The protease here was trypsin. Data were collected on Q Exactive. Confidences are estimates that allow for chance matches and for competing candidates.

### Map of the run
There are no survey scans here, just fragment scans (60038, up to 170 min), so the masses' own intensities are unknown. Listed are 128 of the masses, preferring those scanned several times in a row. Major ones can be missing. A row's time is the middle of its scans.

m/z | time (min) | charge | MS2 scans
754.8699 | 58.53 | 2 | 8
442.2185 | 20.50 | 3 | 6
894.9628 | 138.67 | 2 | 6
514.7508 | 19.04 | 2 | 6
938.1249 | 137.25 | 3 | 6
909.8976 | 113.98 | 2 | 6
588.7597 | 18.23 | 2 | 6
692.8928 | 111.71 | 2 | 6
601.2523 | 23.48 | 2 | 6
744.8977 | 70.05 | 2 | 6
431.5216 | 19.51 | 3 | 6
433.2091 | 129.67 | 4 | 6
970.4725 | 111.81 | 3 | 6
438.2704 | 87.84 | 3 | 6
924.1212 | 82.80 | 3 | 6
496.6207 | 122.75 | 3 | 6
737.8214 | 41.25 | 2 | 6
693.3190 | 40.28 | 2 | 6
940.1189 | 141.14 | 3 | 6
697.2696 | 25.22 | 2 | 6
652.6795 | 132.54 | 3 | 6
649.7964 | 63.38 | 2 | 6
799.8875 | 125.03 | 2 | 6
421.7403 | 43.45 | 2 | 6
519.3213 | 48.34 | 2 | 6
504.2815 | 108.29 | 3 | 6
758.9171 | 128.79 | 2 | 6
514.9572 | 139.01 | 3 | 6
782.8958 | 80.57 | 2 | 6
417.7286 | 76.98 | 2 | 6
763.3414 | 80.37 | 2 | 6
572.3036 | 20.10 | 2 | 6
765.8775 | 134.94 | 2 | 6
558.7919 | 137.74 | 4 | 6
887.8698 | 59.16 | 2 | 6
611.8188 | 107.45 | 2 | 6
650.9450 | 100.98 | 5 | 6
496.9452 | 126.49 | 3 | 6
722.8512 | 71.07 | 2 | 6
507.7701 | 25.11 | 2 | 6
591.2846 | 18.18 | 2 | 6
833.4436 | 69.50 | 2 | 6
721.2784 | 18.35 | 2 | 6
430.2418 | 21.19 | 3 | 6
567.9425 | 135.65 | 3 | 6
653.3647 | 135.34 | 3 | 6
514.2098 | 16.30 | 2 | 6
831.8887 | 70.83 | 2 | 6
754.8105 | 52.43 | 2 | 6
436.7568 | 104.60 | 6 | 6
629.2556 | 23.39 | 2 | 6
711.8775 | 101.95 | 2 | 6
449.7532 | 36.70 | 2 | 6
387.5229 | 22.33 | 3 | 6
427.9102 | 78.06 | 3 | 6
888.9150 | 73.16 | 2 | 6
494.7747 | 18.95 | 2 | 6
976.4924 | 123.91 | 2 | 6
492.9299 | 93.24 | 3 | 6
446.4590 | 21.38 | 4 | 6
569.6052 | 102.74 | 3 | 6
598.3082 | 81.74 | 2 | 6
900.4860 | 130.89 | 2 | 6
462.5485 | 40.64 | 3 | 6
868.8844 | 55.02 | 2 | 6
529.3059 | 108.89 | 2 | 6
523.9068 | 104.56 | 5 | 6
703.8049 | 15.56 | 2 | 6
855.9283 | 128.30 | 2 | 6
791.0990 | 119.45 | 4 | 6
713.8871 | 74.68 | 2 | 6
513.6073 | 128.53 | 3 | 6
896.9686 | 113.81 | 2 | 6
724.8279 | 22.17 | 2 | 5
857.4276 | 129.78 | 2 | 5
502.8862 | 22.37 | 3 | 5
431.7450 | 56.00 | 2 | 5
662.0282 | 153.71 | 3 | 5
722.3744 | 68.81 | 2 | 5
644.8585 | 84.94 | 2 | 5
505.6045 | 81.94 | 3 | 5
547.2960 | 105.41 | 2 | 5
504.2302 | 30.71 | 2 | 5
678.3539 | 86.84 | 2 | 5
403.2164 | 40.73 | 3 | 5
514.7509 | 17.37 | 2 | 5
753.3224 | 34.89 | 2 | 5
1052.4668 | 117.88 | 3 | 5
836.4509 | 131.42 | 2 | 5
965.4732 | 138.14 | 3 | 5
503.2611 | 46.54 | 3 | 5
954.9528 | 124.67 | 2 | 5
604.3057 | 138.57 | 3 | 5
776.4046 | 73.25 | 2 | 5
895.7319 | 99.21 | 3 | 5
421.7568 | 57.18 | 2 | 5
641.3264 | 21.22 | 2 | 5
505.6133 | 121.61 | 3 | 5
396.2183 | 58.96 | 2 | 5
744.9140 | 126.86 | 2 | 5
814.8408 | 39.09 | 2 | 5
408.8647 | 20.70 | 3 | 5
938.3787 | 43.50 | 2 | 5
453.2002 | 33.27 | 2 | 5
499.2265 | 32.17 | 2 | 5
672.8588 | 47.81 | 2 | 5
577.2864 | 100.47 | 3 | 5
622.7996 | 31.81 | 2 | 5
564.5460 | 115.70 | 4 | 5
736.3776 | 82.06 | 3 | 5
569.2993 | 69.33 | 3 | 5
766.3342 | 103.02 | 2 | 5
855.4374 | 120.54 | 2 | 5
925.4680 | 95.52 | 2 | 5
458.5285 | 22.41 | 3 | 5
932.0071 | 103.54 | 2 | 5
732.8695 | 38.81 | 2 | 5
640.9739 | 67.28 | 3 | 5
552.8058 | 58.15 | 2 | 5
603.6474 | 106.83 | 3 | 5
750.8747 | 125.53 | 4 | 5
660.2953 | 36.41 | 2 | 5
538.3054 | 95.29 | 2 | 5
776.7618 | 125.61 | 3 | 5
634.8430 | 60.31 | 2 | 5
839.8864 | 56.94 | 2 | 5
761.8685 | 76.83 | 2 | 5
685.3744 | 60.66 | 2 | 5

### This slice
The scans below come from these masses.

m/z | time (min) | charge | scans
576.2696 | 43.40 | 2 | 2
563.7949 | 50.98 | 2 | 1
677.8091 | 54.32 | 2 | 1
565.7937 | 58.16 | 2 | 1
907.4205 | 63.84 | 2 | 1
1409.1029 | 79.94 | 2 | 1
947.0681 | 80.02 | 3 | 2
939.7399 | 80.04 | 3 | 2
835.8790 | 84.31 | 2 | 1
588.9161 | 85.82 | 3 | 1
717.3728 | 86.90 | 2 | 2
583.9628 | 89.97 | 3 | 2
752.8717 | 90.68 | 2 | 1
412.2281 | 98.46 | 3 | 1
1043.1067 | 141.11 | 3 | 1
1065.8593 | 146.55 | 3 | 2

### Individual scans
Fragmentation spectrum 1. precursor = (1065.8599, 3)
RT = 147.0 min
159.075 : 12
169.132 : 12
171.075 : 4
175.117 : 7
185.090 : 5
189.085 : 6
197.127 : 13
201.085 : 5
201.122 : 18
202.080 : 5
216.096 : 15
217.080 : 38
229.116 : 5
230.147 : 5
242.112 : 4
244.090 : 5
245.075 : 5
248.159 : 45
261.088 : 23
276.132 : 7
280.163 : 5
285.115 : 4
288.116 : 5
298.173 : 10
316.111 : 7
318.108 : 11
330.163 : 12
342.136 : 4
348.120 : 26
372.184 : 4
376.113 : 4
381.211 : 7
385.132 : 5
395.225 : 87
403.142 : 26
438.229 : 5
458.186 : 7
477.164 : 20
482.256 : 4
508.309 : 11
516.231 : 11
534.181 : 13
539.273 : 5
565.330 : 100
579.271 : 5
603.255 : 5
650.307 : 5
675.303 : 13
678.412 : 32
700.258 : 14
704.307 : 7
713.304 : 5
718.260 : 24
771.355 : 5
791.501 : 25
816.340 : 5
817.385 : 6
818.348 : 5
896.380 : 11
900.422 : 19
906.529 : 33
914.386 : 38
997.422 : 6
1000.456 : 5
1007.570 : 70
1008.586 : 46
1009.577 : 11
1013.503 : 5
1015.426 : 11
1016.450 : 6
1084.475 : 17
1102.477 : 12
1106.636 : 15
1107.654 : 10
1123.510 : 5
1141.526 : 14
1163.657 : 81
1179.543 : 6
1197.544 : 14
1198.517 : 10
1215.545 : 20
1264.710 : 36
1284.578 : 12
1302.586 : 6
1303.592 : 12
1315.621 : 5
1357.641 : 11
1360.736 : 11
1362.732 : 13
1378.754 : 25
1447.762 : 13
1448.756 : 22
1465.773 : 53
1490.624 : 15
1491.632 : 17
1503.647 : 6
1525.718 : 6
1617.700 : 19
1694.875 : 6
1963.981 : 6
Ranked matches:
  TDMEGPSPVTSLSAEDISNTGVTDLIGLFTK - 0.99
Annotation:
159.075 → int SA
169.132 → int PV-CO
185.090 → int PS
189.085 → a2
197.127 → int PV
201.085 → int AE
201.122 → int VT
202.080 → int SN
216.096 → int NT
217.080 → b2
229.116 → int DI
230.147 → y2-H2O
242.112 → int GPS
245.075 → int ED
248.159 → y2
261.088 → int ME
280.163 → int PVT-H2O
288.116 → int SAE
298.173 → int PVT
316.111 → int AED
318.108 → int MEG
330.163 → int TDL
348.120 → b3
372.184 → int NTGV
376.113 → int DME
381.211 → int PSPV
395.225 → y3
403.142 → int SAED
477.164 → b4
482.256 → int PSPVT
508.309 → y4
534.181 → b5
565.330 → y5
678.412 → y6
700.258 → b7-H2O
718.260 → b7
791.501 → y7
896.380 → b9-H2O
906.529 → y8
914.386 → b9
997.422 → b10-H2O
1007.570 → y9
1015.426 → b10
1102.477 → b11
1106.636 → y10
1163.657 → y11
1197.544 → b12-H2O
1215.545 → b12
1264.710 → y12
1284.578 → b13-H2O
1302.586 → b13
1360.736 → y13-H2O
1378.754 → y13
1447.762 → y14-H2O
1448.756 → y14-NH3
1465.773 → y14
1617.700 → b16
1963.981 → y19-NH3

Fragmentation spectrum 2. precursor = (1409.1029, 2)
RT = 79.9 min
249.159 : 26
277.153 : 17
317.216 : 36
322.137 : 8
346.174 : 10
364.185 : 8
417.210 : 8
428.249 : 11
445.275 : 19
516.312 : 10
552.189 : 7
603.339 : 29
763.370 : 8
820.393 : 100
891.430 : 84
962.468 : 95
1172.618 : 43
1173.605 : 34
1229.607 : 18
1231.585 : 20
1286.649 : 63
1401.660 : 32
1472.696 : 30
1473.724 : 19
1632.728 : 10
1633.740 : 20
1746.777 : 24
Ranked matches:
  YISAYDDDQNC(+57.02)ADGGPIAAGC(+57.02)SAQGLK - 0.99
Annotation:
249.159 → a2
277.153 → b2
317.216 → y3
322.137 → int SAY
346.174 → b3-H2O
364.185 → b3
417.210 → b4-H2O
428.249 → y4-NH3
445.275 → y4
516.312 → y5
603.339 → y6
763.370 → y7
820.393 → y8
891.430 → y9
962.468 → y10
1172.618 → y12
1229.607 → y13
1286.649 → y14
1401.660 → y15
1472.696 → y16
1632.728 → y17
1746.777 → y18

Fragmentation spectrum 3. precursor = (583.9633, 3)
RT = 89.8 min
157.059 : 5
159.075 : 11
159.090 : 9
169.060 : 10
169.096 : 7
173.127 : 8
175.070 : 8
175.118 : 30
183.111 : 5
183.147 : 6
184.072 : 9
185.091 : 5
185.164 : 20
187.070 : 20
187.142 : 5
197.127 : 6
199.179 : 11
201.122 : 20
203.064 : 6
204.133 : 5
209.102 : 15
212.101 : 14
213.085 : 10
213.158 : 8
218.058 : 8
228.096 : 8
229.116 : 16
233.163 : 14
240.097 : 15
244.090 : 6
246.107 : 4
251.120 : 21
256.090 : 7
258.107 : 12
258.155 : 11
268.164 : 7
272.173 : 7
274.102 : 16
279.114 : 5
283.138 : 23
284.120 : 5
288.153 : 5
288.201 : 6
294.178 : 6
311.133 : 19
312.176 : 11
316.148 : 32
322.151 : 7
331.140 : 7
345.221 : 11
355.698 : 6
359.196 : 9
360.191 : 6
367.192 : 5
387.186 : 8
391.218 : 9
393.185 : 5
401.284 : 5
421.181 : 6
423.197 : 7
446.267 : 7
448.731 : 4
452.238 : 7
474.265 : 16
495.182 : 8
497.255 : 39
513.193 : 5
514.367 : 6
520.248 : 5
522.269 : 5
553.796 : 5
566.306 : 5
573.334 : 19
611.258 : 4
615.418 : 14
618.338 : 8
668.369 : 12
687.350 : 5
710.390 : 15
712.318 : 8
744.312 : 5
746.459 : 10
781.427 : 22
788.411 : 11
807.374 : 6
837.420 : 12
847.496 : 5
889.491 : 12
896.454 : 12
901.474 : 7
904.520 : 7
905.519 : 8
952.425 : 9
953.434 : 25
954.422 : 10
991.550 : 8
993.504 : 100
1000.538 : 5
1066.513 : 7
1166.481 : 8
Ranked matches:
  EGAASDLIPDAHVEGLR - 0.99
Annotation:
159.075 → a2
169.060 → b2-H2O
175.118 → y1
187.070 → b2
240.097 → b3-H2O
256.090 → int ASD-H2O
258.107 → b3
274.102 → int ASD
284.120 → int PDA
288.201 → y2
311.133 → b4-H2O
316.148 → int SDL
345.221 → y3
355.698 → y6(2+)
387.186 → int ASDL
391.218 → y7(2+)
421.181 → int PDAH
423.197 → int DAHV
448.731 → y8(2+)
474.265 → y4
497.255 → y9(2+)
513.193 → b6-H2O
520.248 → int PDAHV
553.796 → y10(2+)
573.334 → y5
710.390 → y6
781.427 → y7
896.454 → y8
993.504 → y9

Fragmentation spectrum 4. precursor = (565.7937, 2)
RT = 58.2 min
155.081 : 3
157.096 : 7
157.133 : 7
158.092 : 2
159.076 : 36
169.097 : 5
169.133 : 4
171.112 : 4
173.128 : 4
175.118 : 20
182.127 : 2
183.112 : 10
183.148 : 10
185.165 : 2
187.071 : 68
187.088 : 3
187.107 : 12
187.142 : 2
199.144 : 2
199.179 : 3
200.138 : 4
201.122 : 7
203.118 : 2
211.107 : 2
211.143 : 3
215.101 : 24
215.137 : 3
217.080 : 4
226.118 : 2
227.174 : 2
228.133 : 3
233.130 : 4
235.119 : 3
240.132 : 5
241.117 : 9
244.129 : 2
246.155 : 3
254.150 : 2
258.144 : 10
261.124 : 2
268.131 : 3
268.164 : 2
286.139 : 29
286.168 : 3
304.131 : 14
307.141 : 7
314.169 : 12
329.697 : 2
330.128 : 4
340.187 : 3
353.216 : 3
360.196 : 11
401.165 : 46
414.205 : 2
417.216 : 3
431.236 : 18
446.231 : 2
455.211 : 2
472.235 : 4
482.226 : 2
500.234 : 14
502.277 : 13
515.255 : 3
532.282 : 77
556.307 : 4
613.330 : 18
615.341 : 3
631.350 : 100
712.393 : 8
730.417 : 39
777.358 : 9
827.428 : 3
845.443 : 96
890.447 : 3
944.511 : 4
Ranked matches:
  DAVDVVTANAR - 0.99
Annotation:
158.092 → y1-NH3
159.076 → a2
171.112 → int AV
173.128 → int VT-CO
175.118 → y1
183.112 → int VT-H2O
187.071 → b2
187.107 → int VD-CO
199.144 → int VV
201.122 → int VT
215.101 → int VD
246.155 → y2
258.144 → a3
268.131 → b3-H2O
286.139 → b3
314.169 → int VDV
360.196 → y3
401.165 → b4
414.205 → y4-NH3
431.236 → y4
472.235 → a5
482.226 → b5-H2O
500.234 → b5
515.255 → y5-NH3
532.282 → y5
631.350 → y6
730.417 → y7
827.428 → y8-H2O
845.443 → y8
944.511 → y9

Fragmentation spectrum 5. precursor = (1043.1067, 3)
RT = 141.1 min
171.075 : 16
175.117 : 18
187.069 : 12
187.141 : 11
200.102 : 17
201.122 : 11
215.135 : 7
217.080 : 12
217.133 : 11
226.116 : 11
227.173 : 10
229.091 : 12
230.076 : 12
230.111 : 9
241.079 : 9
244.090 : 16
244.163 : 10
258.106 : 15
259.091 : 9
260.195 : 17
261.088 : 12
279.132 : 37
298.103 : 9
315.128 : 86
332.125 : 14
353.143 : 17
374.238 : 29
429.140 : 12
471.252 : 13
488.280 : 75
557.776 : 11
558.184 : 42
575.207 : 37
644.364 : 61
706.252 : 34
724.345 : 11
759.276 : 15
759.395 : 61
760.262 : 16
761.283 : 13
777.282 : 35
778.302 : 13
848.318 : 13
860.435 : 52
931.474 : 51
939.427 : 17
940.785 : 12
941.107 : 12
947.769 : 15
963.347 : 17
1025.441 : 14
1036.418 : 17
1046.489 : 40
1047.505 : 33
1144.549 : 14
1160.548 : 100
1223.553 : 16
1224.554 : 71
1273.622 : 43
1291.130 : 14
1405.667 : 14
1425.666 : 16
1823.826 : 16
Ranked matches:
  QDAMEMAADAQEESTDMLNDATDGVNNLK - 0.99
Annotation:
187.069 → int DA
200.102 → int AQ
217.080 → int ES
229.091 → int NN
230.076 → int ND
230.111 → int QE-CO
241.079 → int EE-H2O
244.090 → b2
258.106 → int QE
259.091 → int EE
260.195 → y2
261.088 → int ME
298.103 → b3-NH3
315.128 → b3
332.125 → int AME
374.238 → y3
429.140 → b4-NH3
471.252 → y4-NH3
488.280 → y4
558.184 → b5-NH3
575.207 → b5
644.364 → y6
706.252 → b6
759.276 → b7-H2O
759.395 → y7
760.262 → b7-NH3
777.282 → b7
848.318 → b8
860.435 → y8
931.474 → y9
963.347 → b9
1046.489 → y10
1160.548 → y11
1273.622 → y12

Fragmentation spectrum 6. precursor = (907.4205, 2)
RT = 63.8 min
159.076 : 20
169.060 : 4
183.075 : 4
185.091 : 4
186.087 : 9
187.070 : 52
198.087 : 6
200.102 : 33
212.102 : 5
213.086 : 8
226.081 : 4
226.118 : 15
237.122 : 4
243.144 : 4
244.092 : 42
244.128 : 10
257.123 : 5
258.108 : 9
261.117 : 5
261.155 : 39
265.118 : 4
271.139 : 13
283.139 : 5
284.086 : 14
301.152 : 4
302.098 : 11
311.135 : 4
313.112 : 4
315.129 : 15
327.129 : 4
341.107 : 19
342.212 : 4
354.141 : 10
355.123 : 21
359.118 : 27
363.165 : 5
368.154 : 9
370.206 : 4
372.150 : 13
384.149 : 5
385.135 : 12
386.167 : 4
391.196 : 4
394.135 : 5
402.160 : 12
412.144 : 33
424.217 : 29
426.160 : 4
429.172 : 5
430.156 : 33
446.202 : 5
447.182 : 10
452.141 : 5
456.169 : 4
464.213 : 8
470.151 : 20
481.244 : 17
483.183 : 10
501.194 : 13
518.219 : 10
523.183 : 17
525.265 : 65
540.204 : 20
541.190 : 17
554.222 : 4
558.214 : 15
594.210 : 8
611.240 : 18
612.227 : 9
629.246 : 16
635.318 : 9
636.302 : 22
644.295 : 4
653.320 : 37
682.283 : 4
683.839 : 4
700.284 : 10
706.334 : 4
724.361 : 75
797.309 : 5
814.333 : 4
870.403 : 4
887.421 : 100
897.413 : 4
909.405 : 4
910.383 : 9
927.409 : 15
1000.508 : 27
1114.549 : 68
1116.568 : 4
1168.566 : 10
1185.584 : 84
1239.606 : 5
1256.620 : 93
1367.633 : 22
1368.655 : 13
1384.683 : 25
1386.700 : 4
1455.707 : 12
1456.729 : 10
Ranked matches:
  GEGDAQAANIYAQTYNK - 0.99
Annotation:
159.076 → a2
169.060 → b2-H2O
186.087 → int AN
187.070 → b2
200.102 → int AQ
226.081 → b3-H2O
237.122 → int TY-CO
243.144 → y2-H2O
244.092 → b3
244.128 → y2-NH3
257.123 → int AAN
261.155 → y2
265.118 → int TY
271.139 → int AQA
283.139 → int AQT-H2O
284.086 → int EGD-H2O
301.152 → int AQT
302.098 → int EGD
315.129 → int DAQ
341.107 → b4-H2O
359.118 → b4
363.165 → int YAQ
370.206 → int AANI
372.150 → int GDAQ
386.167 → int DAQA
391.196 → int NIY
402.160 → a5
412.144 → b5-H2O
424.217 → y3
430.156 → b5
464.213 → int YAQT
525.265 → y4
540.204 → b6-H2O
541.190 → b6-NH3
558.214 → b6
611.240 → b7-H2O
612.227 → b7-NH3
629.246 → b7
635.318 → y5-H2O
636.302 → y5-NH3
653.320 → y5
682.283 → b8-H2O
683.839 → y12-H2O(2+)
700.284 → b8
724.361 → y6
797.309 → b9-NH3
814.333 → b9
870.403 → y7-NH3
887.421 → y7
909.405 → b10-H2O
910.383 → b10-NH3
927.409 → b10
1000.508 → y8
1114.549 → y9
1168.566 → y10-NH3
1185.584 → y10
1239.606 → y11-NH3
1256.620 → y11
1384.683 → y12
1455.707 → y13

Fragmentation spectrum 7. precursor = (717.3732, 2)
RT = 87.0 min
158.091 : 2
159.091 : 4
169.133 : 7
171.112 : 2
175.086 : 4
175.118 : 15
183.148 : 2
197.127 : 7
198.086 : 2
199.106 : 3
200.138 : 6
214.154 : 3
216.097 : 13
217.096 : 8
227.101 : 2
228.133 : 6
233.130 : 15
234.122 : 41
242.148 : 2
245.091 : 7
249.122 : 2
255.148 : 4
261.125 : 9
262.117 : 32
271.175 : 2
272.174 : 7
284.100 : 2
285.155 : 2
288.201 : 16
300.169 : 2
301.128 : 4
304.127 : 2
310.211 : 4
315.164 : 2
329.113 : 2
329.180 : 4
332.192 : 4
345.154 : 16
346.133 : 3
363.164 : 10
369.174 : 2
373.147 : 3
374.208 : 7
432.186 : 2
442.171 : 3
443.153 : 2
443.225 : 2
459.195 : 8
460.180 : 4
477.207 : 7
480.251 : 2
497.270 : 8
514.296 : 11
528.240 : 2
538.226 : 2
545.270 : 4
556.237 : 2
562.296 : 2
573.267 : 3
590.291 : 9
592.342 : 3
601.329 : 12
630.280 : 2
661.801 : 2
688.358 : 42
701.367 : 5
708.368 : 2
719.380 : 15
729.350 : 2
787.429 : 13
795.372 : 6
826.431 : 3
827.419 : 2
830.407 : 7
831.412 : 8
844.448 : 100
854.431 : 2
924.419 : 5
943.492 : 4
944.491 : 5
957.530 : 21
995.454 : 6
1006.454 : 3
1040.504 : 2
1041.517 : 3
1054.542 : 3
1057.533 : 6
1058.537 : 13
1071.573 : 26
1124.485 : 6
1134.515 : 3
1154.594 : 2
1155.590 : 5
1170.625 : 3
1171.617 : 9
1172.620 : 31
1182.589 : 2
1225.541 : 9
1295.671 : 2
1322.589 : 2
Ranked matches:
  NFTNIGVSSPELR - 0.99
Annotation:
158.091 → y1-NH3
171.112 → int IG
175.118 → y1
198.086 → int TN-H2O
199.106 → int PE-CO
200.138 → int NI-CO
216.097 → int TN
227.101 → int PE
228.133 → int NI
234.122 → a2
245.091 → b2-NH3
249.122 → int FT
262.117 → b2
271.175 → y2-NH3
285.155 → int NIG
288.201 → y2
329.180 → int TNI
345.154 → b3-H2O
363.164 → b3
459.195 → b4-H2O
460.180 → b4-NH3
477.207 → b4
497.270 → y4-NH3
514.296 → y4
562.296 → a5
573.267 → b5-NH3
590.291 → b5
601.329 → y5
630.280 → b6-NH3
688.358 → y6
708.368 → prec-H2O(2+)
729.350 → b7-NH3
787.429 → y7
826.431 → y8-H2O
827.419 → y8-NH3
844.448 → y8
957.530 → y9
1054.542 → y10-NH3
1071.573 → y10
1155.590 → y11-NH3
1172.620 → y11

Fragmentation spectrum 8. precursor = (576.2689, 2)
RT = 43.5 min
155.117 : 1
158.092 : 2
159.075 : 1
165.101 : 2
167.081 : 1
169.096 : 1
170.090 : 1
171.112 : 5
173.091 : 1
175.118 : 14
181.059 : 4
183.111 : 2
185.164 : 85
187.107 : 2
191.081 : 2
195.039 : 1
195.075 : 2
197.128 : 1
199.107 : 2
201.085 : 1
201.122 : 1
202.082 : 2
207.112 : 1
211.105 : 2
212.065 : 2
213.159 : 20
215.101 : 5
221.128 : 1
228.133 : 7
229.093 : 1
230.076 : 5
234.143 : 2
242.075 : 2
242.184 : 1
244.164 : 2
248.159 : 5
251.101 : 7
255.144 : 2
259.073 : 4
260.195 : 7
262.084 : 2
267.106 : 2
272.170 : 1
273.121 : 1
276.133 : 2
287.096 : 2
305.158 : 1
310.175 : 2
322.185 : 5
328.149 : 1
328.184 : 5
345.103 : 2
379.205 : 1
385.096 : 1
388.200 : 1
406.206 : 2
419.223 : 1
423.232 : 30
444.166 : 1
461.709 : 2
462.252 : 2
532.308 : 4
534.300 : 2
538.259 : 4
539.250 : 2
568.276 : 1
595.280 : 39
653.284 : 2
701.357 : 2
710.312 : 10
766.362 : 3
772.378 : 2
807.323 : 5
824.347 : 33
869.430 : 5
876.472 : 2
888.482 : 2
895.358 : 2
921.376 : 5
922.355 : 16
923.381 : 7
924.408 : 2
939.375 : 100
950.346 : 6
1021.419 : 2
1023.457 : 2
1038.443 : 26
Ranked matches:
  IVDNDGDTFR - 0.99
Annotation:
158.092 → y1-NH3
175.118 → y1
185.164 → a2
187.107 → int VD-CO
202.082 → int DN-CO
213.159 → b2
215.101 → int VD
230.076 → int DN
287.096 → int NDG
305.158 → y2-NH3
310.175 → b3-H2O
322.185 → y2
328.184 → b3
345.103 → int DND
406.206 → y3-NH3
423.232 → y3
538.259 → y4
595.280 → y5
710.312 → y6
807.323 → y7-NH3
824.347 → y7
922.355 → y8-NH3
939.375 → y8
1021.419 → y9-NH3
1038.443 → y9

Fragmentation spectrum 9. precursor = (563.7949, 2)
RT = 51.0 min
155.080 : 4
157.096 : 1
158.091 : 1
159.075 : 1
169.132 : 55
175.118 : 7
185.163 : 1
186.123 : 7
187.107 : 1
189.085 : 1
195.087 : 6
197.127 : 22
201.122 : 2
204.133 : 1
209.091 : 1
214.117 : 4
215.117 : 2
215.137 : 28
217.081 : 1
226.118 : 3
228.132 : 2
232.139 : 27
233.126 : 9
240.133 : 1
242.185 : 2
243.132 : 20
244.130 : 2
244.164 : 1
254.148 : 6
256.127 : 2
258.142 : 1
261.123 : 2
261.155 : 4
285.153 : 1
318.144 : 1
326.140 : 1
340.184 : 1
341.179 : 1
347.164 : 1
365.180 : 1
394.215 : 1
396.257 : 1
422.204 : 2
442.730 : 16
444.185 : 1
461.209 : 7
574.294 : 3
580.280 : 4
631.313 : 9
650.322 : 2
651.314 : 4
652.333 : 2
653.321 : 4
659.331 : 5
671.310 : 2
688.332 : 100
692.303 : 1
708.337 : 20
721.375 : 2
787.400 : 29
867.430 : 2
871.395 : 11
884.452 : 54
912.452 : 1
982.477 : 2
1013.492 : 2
Ranked matches:
  IEPVGGLNDGR - 0.99
Annotation:
157.096 → int VG
158.091 → y1-NH3
169.132 → int PV-CO
175.118 → y1
197.127 → int PV
214.117 → int VGG
215.137 → a2
228.132 → int LN
232.139 → y2
243.132 → b2
254.148 → int PVG
285.153 → int GLN
340.184 → b3
347.164 → y3
442.730 → y9(2+)
444.185 → y4-NH3
461.209 → y4
574.294 → y5
631.313 → y6
671.310 → y7-NH3
688.332 → y7
787.400 → y8
867.430 → y9-NH3
884.452 → y9
1013.492 → y10

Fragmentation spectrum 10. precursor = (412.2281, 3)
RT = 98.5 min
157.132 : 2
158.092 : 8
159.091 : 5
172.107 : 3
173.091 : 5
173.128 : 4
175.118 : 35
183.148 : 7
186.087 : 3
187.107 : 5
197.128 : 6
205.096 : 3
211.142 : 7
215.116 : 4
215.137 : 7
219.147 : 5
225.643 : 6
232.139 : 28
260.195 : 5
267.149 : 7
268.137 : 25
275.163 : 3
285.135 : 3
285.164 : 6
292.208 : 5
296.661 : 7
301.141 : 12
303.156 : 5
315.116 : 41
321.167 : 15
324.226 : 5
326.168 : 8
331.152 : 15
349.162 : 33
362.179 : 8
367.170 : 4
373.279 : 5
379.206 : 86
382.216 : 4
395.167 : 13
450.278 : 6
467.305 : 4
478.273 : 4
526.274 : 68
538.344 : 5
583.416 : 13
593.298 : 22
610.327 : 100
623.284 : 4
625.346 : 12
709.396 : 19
Ranked matches:
  QRPIDVFFGR - 0.99
Annotation:
158.092 → y1-NH3
175.118 → y1
183.148 → int PI-CO
205.096 → int FG
211.142 → int PI
232.139 → y2
268.137 → b2-NH3
285.164 → b2
296.661 → b5-H2O(2+)
326.168 → int PID
362.179 → y3-NH3
379.206 → y3
382.216 → b3
478.273 → b4-NH3
526.274 → y4
593.298 → b5-NH3
610.327 → b5
625.346 → y5
709.396 → b6

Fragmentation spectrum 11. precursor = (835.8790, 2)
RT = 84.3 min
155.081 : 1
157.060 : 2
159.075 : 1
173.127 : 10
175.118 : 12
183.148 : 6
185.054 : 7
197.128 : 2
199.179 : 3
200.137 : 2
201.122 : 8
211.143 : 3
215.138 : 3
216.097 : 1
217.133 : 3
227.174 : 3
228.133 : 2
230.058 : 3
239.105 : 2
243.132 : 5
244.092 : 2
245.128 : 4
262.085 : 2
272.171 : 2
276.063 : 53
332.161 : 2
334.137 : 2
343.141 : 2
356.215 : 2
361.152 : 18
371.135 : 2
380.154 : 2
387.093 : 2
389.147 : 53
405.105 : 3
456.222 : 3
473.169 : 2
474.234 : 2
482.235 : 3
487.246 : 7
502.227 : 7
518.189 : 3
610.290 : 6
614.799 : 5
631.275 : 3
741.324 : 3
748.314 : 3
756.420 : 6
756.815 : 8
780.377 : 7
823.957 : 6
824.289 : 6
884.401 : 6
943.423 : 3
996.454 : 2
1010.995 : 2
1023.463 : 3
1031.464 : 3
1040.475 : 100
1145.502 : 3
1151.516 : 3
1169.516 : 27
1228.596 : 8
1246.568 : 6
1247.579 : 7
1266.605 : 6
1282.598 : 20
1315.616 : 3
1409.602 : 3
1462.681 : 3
Ranked matches:
  C(+57.02)DILEPTTMQGYSR - 0.99
Annotation:
175.118 → y1
199.179 → int IL-CO
215.138 → int LE-CO
227.174 → int IL
243.132 → int LE
276.063 → b2
356.215 → int ILE
361.152 → a3
371.135 → b3-H2O
389.147 → b3
474.234 → a4
482.235 → y4
502.227 → b4
610.290 → y5
631.275 → b5
741.324 → y6
943.423 → y8
1040.475 → y9
1151.516 → y10-H2O
1169.516 → y10
1282.598 → y11
1409.602 → b12

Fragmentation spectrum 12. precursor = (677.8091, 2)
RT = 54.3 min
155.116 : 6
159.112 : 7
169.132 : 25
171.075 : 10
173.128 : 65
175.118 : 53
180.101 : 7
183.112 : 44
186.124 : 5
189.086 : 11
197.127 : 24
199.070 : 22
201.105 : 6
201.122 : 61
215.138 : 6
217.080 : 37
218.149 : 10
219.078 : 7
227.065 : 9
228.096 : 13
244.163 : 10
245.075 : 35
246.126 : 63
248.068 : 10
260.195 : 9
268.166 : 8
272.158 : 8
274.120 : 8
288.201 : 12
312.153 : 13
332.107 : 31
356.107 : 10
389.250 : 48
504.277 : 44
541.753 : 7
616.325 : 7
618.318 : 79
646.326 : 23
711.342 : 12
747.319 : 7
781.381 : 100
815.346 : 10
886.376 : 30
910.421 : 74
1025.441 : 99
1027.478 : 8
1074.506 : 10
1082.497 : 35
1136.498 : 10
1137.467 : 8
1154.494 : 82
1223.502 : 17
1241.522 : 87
Ranked matches:
  LSEDEYNDTIR - 0.99
Annotation:
173.128 → a2
175.118 → y1
183.112 → b2-H2O
189.086 → int SE-CO
197.127 → int TI-H2O
199.070 → int SE-H2O
201.122 → b2
215.138 → int TI
217.080 → int SE
227.065 → int ED-H2O
245.075 → int ED
288.201 → y2
312.153 → b3-H2O
332.107 → int SED
389.250 → y3
504.277 → y4
618.318 → y5
781.381 → y6
910.421 → y7
1025.441 → y8
1137.467 → y9-NH3
1154.494 → y9
1223.502 → y10-H2O
1241.522 → y10

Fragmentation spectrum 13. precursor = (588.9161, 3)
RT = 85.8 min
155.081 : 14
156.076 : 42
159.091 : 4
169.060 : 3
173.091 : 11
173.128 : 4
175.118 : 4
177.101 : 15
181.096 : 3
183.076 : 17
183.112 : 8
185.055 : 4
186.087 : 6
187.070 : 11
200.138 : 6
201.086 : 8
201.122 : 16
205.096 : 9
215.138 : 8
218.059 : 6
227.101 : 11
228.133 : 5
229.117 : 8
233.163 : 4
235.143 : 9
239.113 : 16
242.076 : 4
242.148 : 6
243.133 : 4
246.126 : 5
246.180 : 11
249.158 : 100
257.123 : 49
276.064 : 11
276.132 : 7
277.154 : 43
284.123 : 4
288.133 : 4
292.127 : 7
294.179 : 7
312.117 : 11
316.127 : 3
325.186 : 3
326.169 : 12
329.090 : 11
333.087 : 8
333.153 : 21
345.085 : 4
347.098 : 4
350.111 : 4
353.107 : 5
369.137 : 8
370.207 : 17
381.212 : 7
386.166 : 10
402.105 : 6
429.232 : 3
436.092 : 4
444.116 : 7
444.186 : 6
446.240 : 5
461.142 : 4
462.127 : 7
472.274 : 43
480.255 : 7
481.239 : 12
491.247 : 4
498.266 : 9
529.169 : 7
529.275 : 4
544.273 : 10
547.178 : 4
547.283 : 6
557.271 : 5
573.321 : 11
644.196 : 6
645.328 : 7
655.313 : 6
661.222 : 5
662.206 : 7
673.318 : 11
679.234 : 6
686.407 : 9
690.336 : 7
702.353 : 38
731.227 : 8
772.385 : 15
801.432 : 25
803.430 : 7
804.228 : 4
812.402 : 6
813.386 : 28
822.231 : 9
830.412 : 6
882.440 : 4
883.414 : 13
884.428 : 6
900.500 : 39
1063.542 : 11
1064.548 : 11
Ranked matches:
  EAEGC(+57.02)DC(+57.02)LQGFQITH - 0.99
Annotation:
156.076 → y1
173.091 → a2
183.076 → b2-H2O
201.086 → b2
239.113 → y2-H2O
257.123 → y2
312.117 → b3-H2O
329.090 → int EGC(+57.02)-H2O
333.087 → int GC(+57.02)D
333.153 → int QGF
347.098 → int EGC(+57.02)
369.137 → b4-H2O
370.207 → y3
436.092 → int C(+57.02)DC(+57.02)
446.240 → int LQGF
462.127 → int EGC(+57.02)D
480.255 → y4-H2O
481.239 → y4-NH3
498.266 → y4
529.169 → b5-H2O
547.178 → b5
644.196 → b6-H2O
645.328 → y5
662.206 → b6
702.353 → y6
804.228 → b7-H2O
812.402 → y7-H2O
813.386 → y7-NH3
822.231 → b7
830.412 → y7

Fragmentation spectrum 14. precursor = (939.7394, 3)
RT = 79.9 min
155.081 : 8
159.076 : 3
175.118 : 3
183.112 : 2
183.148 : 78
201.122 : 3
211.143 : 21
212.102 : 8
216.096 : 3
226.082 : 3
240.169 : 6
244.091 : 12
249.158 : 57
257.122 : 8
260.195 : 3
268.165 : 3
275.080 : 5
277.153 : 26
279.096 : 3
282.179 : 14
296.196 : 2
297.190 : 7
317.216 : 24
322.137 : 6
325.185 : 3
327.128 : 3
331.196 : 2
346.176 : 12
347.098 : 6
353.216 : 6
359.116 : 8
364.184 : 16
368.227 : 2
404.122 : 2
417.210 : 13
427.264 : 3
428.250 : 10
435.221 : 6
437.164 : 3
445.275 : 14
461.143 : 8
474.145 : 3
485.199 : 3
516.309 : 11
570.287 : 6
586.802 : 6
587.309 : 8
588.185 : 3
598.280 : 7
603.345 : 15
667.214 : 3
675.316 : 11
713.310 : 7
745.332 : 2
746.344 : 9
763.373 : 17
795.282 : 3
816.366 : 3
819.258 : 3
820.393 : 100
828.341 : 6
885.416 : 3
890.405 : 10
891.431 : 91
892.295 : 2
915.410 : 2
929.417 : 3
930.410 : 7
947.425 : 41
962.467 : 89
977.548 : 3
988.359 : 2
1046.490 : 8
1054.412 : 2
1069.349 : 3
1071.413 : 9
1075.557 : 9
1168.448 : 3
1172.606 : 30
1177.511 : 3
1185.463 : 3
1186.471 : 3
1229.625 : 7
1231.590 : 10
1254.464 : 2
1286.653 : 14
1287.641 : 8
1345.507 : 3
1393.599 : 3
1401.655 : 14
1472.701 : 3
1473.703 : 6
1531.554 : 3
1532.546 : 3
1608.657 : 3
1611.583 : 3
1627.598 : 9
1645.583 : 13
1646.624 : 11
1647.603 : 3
Same neutral mass as scan 2, at another charge and at about the same time. The peaks in common include scan 2's y7, y8, y9, y10, y12, y13, y14 and y16.
Ranked matches:
  YISAYDDDQNC(+57.02)ADGGPIAAGC(+57.02)SAQGLK - 0.99
Annotation:
155.081 → int GP
159.076 → int SA
183.112 → int IS-H2O
183.148 → int PI-CO
201.122 → int IS
211.143 → int PI
212.102 → int GGP
216.096 → int DQ-CO
244.091 → int DQ
249.158 → a2
257.122 → int AQG
260.195 → y2
268.165 → int GPI
275.080 → int NC(+57.02)
277.153 → b2
279.096 → int YD
282.179 → int PIA
317.216 → y3
322.137 → int SAY
325.185 → int GGPI
327.128 → int DGGP
346.176 → b3-H2O
347.098 → int C(+57.02)AD
353.216 → int PIAA
359.116 → int DDQ
364.184 → b3
404.122 → int C(+57.02)ADG
417.210 → b4-H2O
427.264 → y4-H2O
428.250 → y4-NH3
435.221 → b4
437.164 → int SAYD
445.275 → y4
461.143 → int NC(+57.02)AD
474.145 → int DDDQ
516.309 → y5
570.287 → a5
586.802 → y12(2+)
587.309 → y12(2+) M+1
598.280 → b5
603.345 → y6
713.310 → b6
746.344 → y7-NH3
763.373 → y7
820.393 → y8
828.341 → b7
891.431 → y9
929.417 → y19-NH3(2+)
962.467 → y10
1071.413 → b9
1075.557 → y11
1168.448 → b10-NH3
1172.606 → y12
1185.463 → b10
1186.471 → b10 M+1
1229.625 → y13
1286.653 → y14
1345.507 → b11
1472.701 → y16
1531.554 → b13
1532.546 → b13 M+1
1627.598 → b15-H2O
1645.583 → b15

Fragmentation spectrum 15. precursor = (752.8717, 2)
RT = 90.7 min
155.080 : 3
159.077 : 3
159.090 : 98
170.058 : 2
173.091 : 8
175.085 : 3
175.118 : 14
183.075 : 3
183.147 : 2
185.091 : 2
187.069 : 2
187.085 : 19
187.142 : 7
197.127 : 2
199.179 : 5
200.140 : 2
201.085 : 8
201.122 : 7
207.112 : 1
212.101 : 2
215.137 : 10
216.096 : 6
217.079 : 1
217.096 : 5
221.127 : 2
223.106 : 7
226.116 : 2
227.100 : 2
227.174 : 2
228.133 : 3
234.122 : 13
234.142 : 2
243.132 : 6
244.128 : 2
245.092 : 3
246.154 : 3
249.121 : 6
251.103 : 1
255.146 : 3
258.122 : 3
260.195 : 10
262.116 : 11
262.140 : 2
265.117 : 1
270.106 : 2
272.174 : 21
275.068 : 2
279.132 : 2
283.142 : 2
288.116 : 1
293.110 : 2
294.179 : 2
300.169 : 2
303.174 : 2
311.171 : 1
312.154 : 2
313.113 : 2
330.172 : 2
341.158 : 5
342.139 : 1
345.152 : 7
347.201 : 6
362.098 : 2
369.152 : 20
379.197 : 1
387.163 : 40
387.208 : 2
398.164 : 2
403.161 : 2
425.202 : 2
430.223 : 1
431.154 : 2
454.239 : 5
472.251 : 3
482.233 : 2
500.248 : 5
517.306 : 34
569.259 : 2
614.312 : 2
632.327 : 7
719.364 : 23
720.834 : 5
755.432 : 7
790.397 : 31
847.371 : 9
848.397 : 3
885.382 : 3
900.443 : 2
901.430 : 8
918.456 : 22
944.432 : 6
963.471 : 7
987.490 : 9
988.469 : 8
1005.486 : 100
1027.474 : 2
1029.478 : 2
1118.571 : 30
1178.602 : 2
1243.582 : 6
Ranked matches:
  EAWISQASDGLTAR - 0.99
Annotation:
159.077 → int AS
159.090 → immonium W
173.091 → a2
175.118 → y1
183.075 → b2-H2O
187.142 → int LT-CO
197.127 → int LT-H2O
201.085 → b2
201.122 → int IS
215.137 → int LT
216.096 → int SQ
246.154 → y2
258.122 → int AW
272.174 → int WI-CO
300.169 → int WI
330.172 → y3-NH3
347.201 → y3
369.152 → b3-H2O
387.163 → b3
472.251 → a4
482.233 → b4-H2O
500.248 → b4
517.306 → y5
632.327 → y6
719.364 → y7
790.397 → y8
900.443 → y9-H2O
901.430 → y9-NH3
918.456 → y9
988.469 → y10-NH3
1005.486 → y10
1118.571 → y11

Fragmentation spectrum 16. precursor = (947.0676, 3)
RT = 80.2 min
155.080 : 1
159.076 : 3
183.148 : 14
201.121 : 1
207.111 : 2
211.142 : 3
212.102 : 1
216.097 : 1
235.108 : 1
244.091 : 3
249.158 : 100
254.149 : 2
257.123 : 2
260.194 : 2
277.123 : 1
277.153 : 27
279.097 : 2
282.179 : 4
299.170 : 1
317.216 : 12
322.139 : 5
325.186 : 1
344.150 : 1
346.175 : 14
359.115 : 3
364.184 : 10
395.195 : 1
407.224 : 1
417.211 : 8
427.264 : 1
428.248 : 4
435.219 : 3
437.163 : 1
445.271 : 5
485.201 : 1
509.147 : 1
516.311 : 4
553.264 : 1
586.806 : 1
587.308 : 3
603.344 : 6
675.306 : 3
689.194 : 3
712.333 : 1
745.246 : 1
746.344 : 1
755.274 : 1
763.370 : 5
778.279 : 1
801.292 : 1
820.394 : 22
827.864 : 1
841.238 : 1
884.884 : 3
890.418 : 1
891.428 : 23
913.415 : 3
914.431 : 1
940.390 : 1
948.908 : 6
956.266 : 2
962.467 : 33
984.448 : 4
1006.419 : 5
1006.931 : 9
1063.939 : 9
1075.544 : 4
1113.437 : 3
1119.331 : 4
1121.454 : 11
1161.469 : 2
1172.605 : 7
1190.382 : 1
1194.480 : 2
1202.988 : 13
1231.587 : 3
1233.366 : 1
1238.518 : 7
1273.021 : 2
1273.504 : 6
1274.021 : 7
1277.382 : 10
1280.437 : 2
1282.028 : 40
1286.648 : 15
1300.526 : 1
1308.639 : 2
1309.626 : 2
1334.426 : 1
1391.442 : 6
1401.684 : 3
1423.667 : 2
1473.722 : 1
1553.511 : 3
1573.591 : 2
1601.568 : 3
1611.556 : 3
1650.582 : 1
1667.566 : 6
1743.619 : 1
Relative to scan 14, the neutral mass is about 21.98 Da heavier. The peaks in common include that scan's y7, y8, y9, y10, y11, y12, y12(2+) and y14. Shifted by that mass: that scan's b15 to 1667.566.
Ranked matches:
  YISAYDDDQNC(+57.02)ADGGPIAAGC(+57.02)SAQGLK plus a sodium ion in place of a proton (+21.982 Da), site not determined - 0.90
Annotation:
155.080 → int GP
159.076 → int SA
183.148 → int PI-CO
201.121 → int IS
207.111 → int AY-CO
211.142 → int PI
212.102 → int GGP
216.097 → int DQ-CO
235.108 → int AY
244.091 → int DQ
249.158 → a2
257.123 → int AQG
260.194 → y2
277.153 → b2
279.097 → int YD
282.179 → int PIA
299.170 → int QGL
317.216 → y3
322.139 → int SAY
325.186 → int GGPI
346.175 → b3-H2O
359.115 → int DDQ
364.184 → b3
407.224 → a4
417.211 → b4-H2O
427.264 → y4-H2O
428.248 → y4-NH3
435.219 → b4
437.163 → int SAYD
445.271 → y4
509.147 → int YDDD
516.311 → y5
586.806 → y12(2+)
603.344 → y6
712.333 → y15(2+)
746.344 → y7-NH3
763.370 → y7
820.394 → y8
827.864 → y17(2+)
884.884 → y18(2+)
891.428 → y9
940.390 → y19-NH3(2+)
948.908 → y19(2+)
962.467 → y10
1006.419 → y20(2+)
1063.939 → y21(2+)
1075.544 → y11
1121.454 → y22(2+)
1172.605 → y12
1194.480 → y23-NH3(2+)
1202.988 → y23(2+)
1238.518 → y24(2+)
1273.021 → y25-H2O(2+)
1273.504 → y25-NH3(2+)
1282.028 → y25(2+)
1286.648 → y14
1423.667 → y15
1667.566 → b15

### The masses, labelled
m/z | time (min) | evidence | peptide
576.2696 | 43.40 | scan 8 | IVDNDGDTFR
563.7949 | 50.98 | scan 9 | IEPVGGLNDGR
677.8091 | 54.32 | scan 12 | LSEDEYNDTIR
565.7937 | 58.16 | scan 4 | DAVDVVTANAR
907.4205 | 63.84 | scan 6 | GEGDAQAANIYAQTYNK
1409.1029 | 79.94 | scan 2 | YISAYDDDQNC(+57.02)ADGGPIAAGC(+57.02)SAQGLK
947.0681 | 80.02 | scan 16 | YISAYDDDQNC(+57.02)ADGGPIAAGC(+57.02)SAQGLK, carrying a sodium ion in place of a proton (+21.982 Da) at an undetermined site
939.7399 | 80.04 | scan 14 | YISAYDDDQNC(+57.02)ADGGPIAAGC(+57.02)SAQGLK
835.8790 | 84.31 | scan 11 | C(+57.02)DILEPTTMQGYSR
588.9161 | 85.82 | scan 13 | EAEGC(+57.02)DC(+57.02)LQGFQITH
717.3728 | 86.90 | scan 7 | NFTNIGVSSPELR
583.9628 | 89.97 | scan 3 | EGAASDLIPDAHVEGLR
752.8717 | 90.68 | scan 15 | EAWISQASDGLTAR
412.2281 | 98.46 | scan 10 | QRPIDVFFGR
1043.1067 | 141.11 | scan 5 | QDAMEMAADAQEESTDMLNDATDGVNNLK
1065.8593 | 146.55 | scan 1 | TDMEGPSPVTSLSAEDISNTGVTDLIGLFTK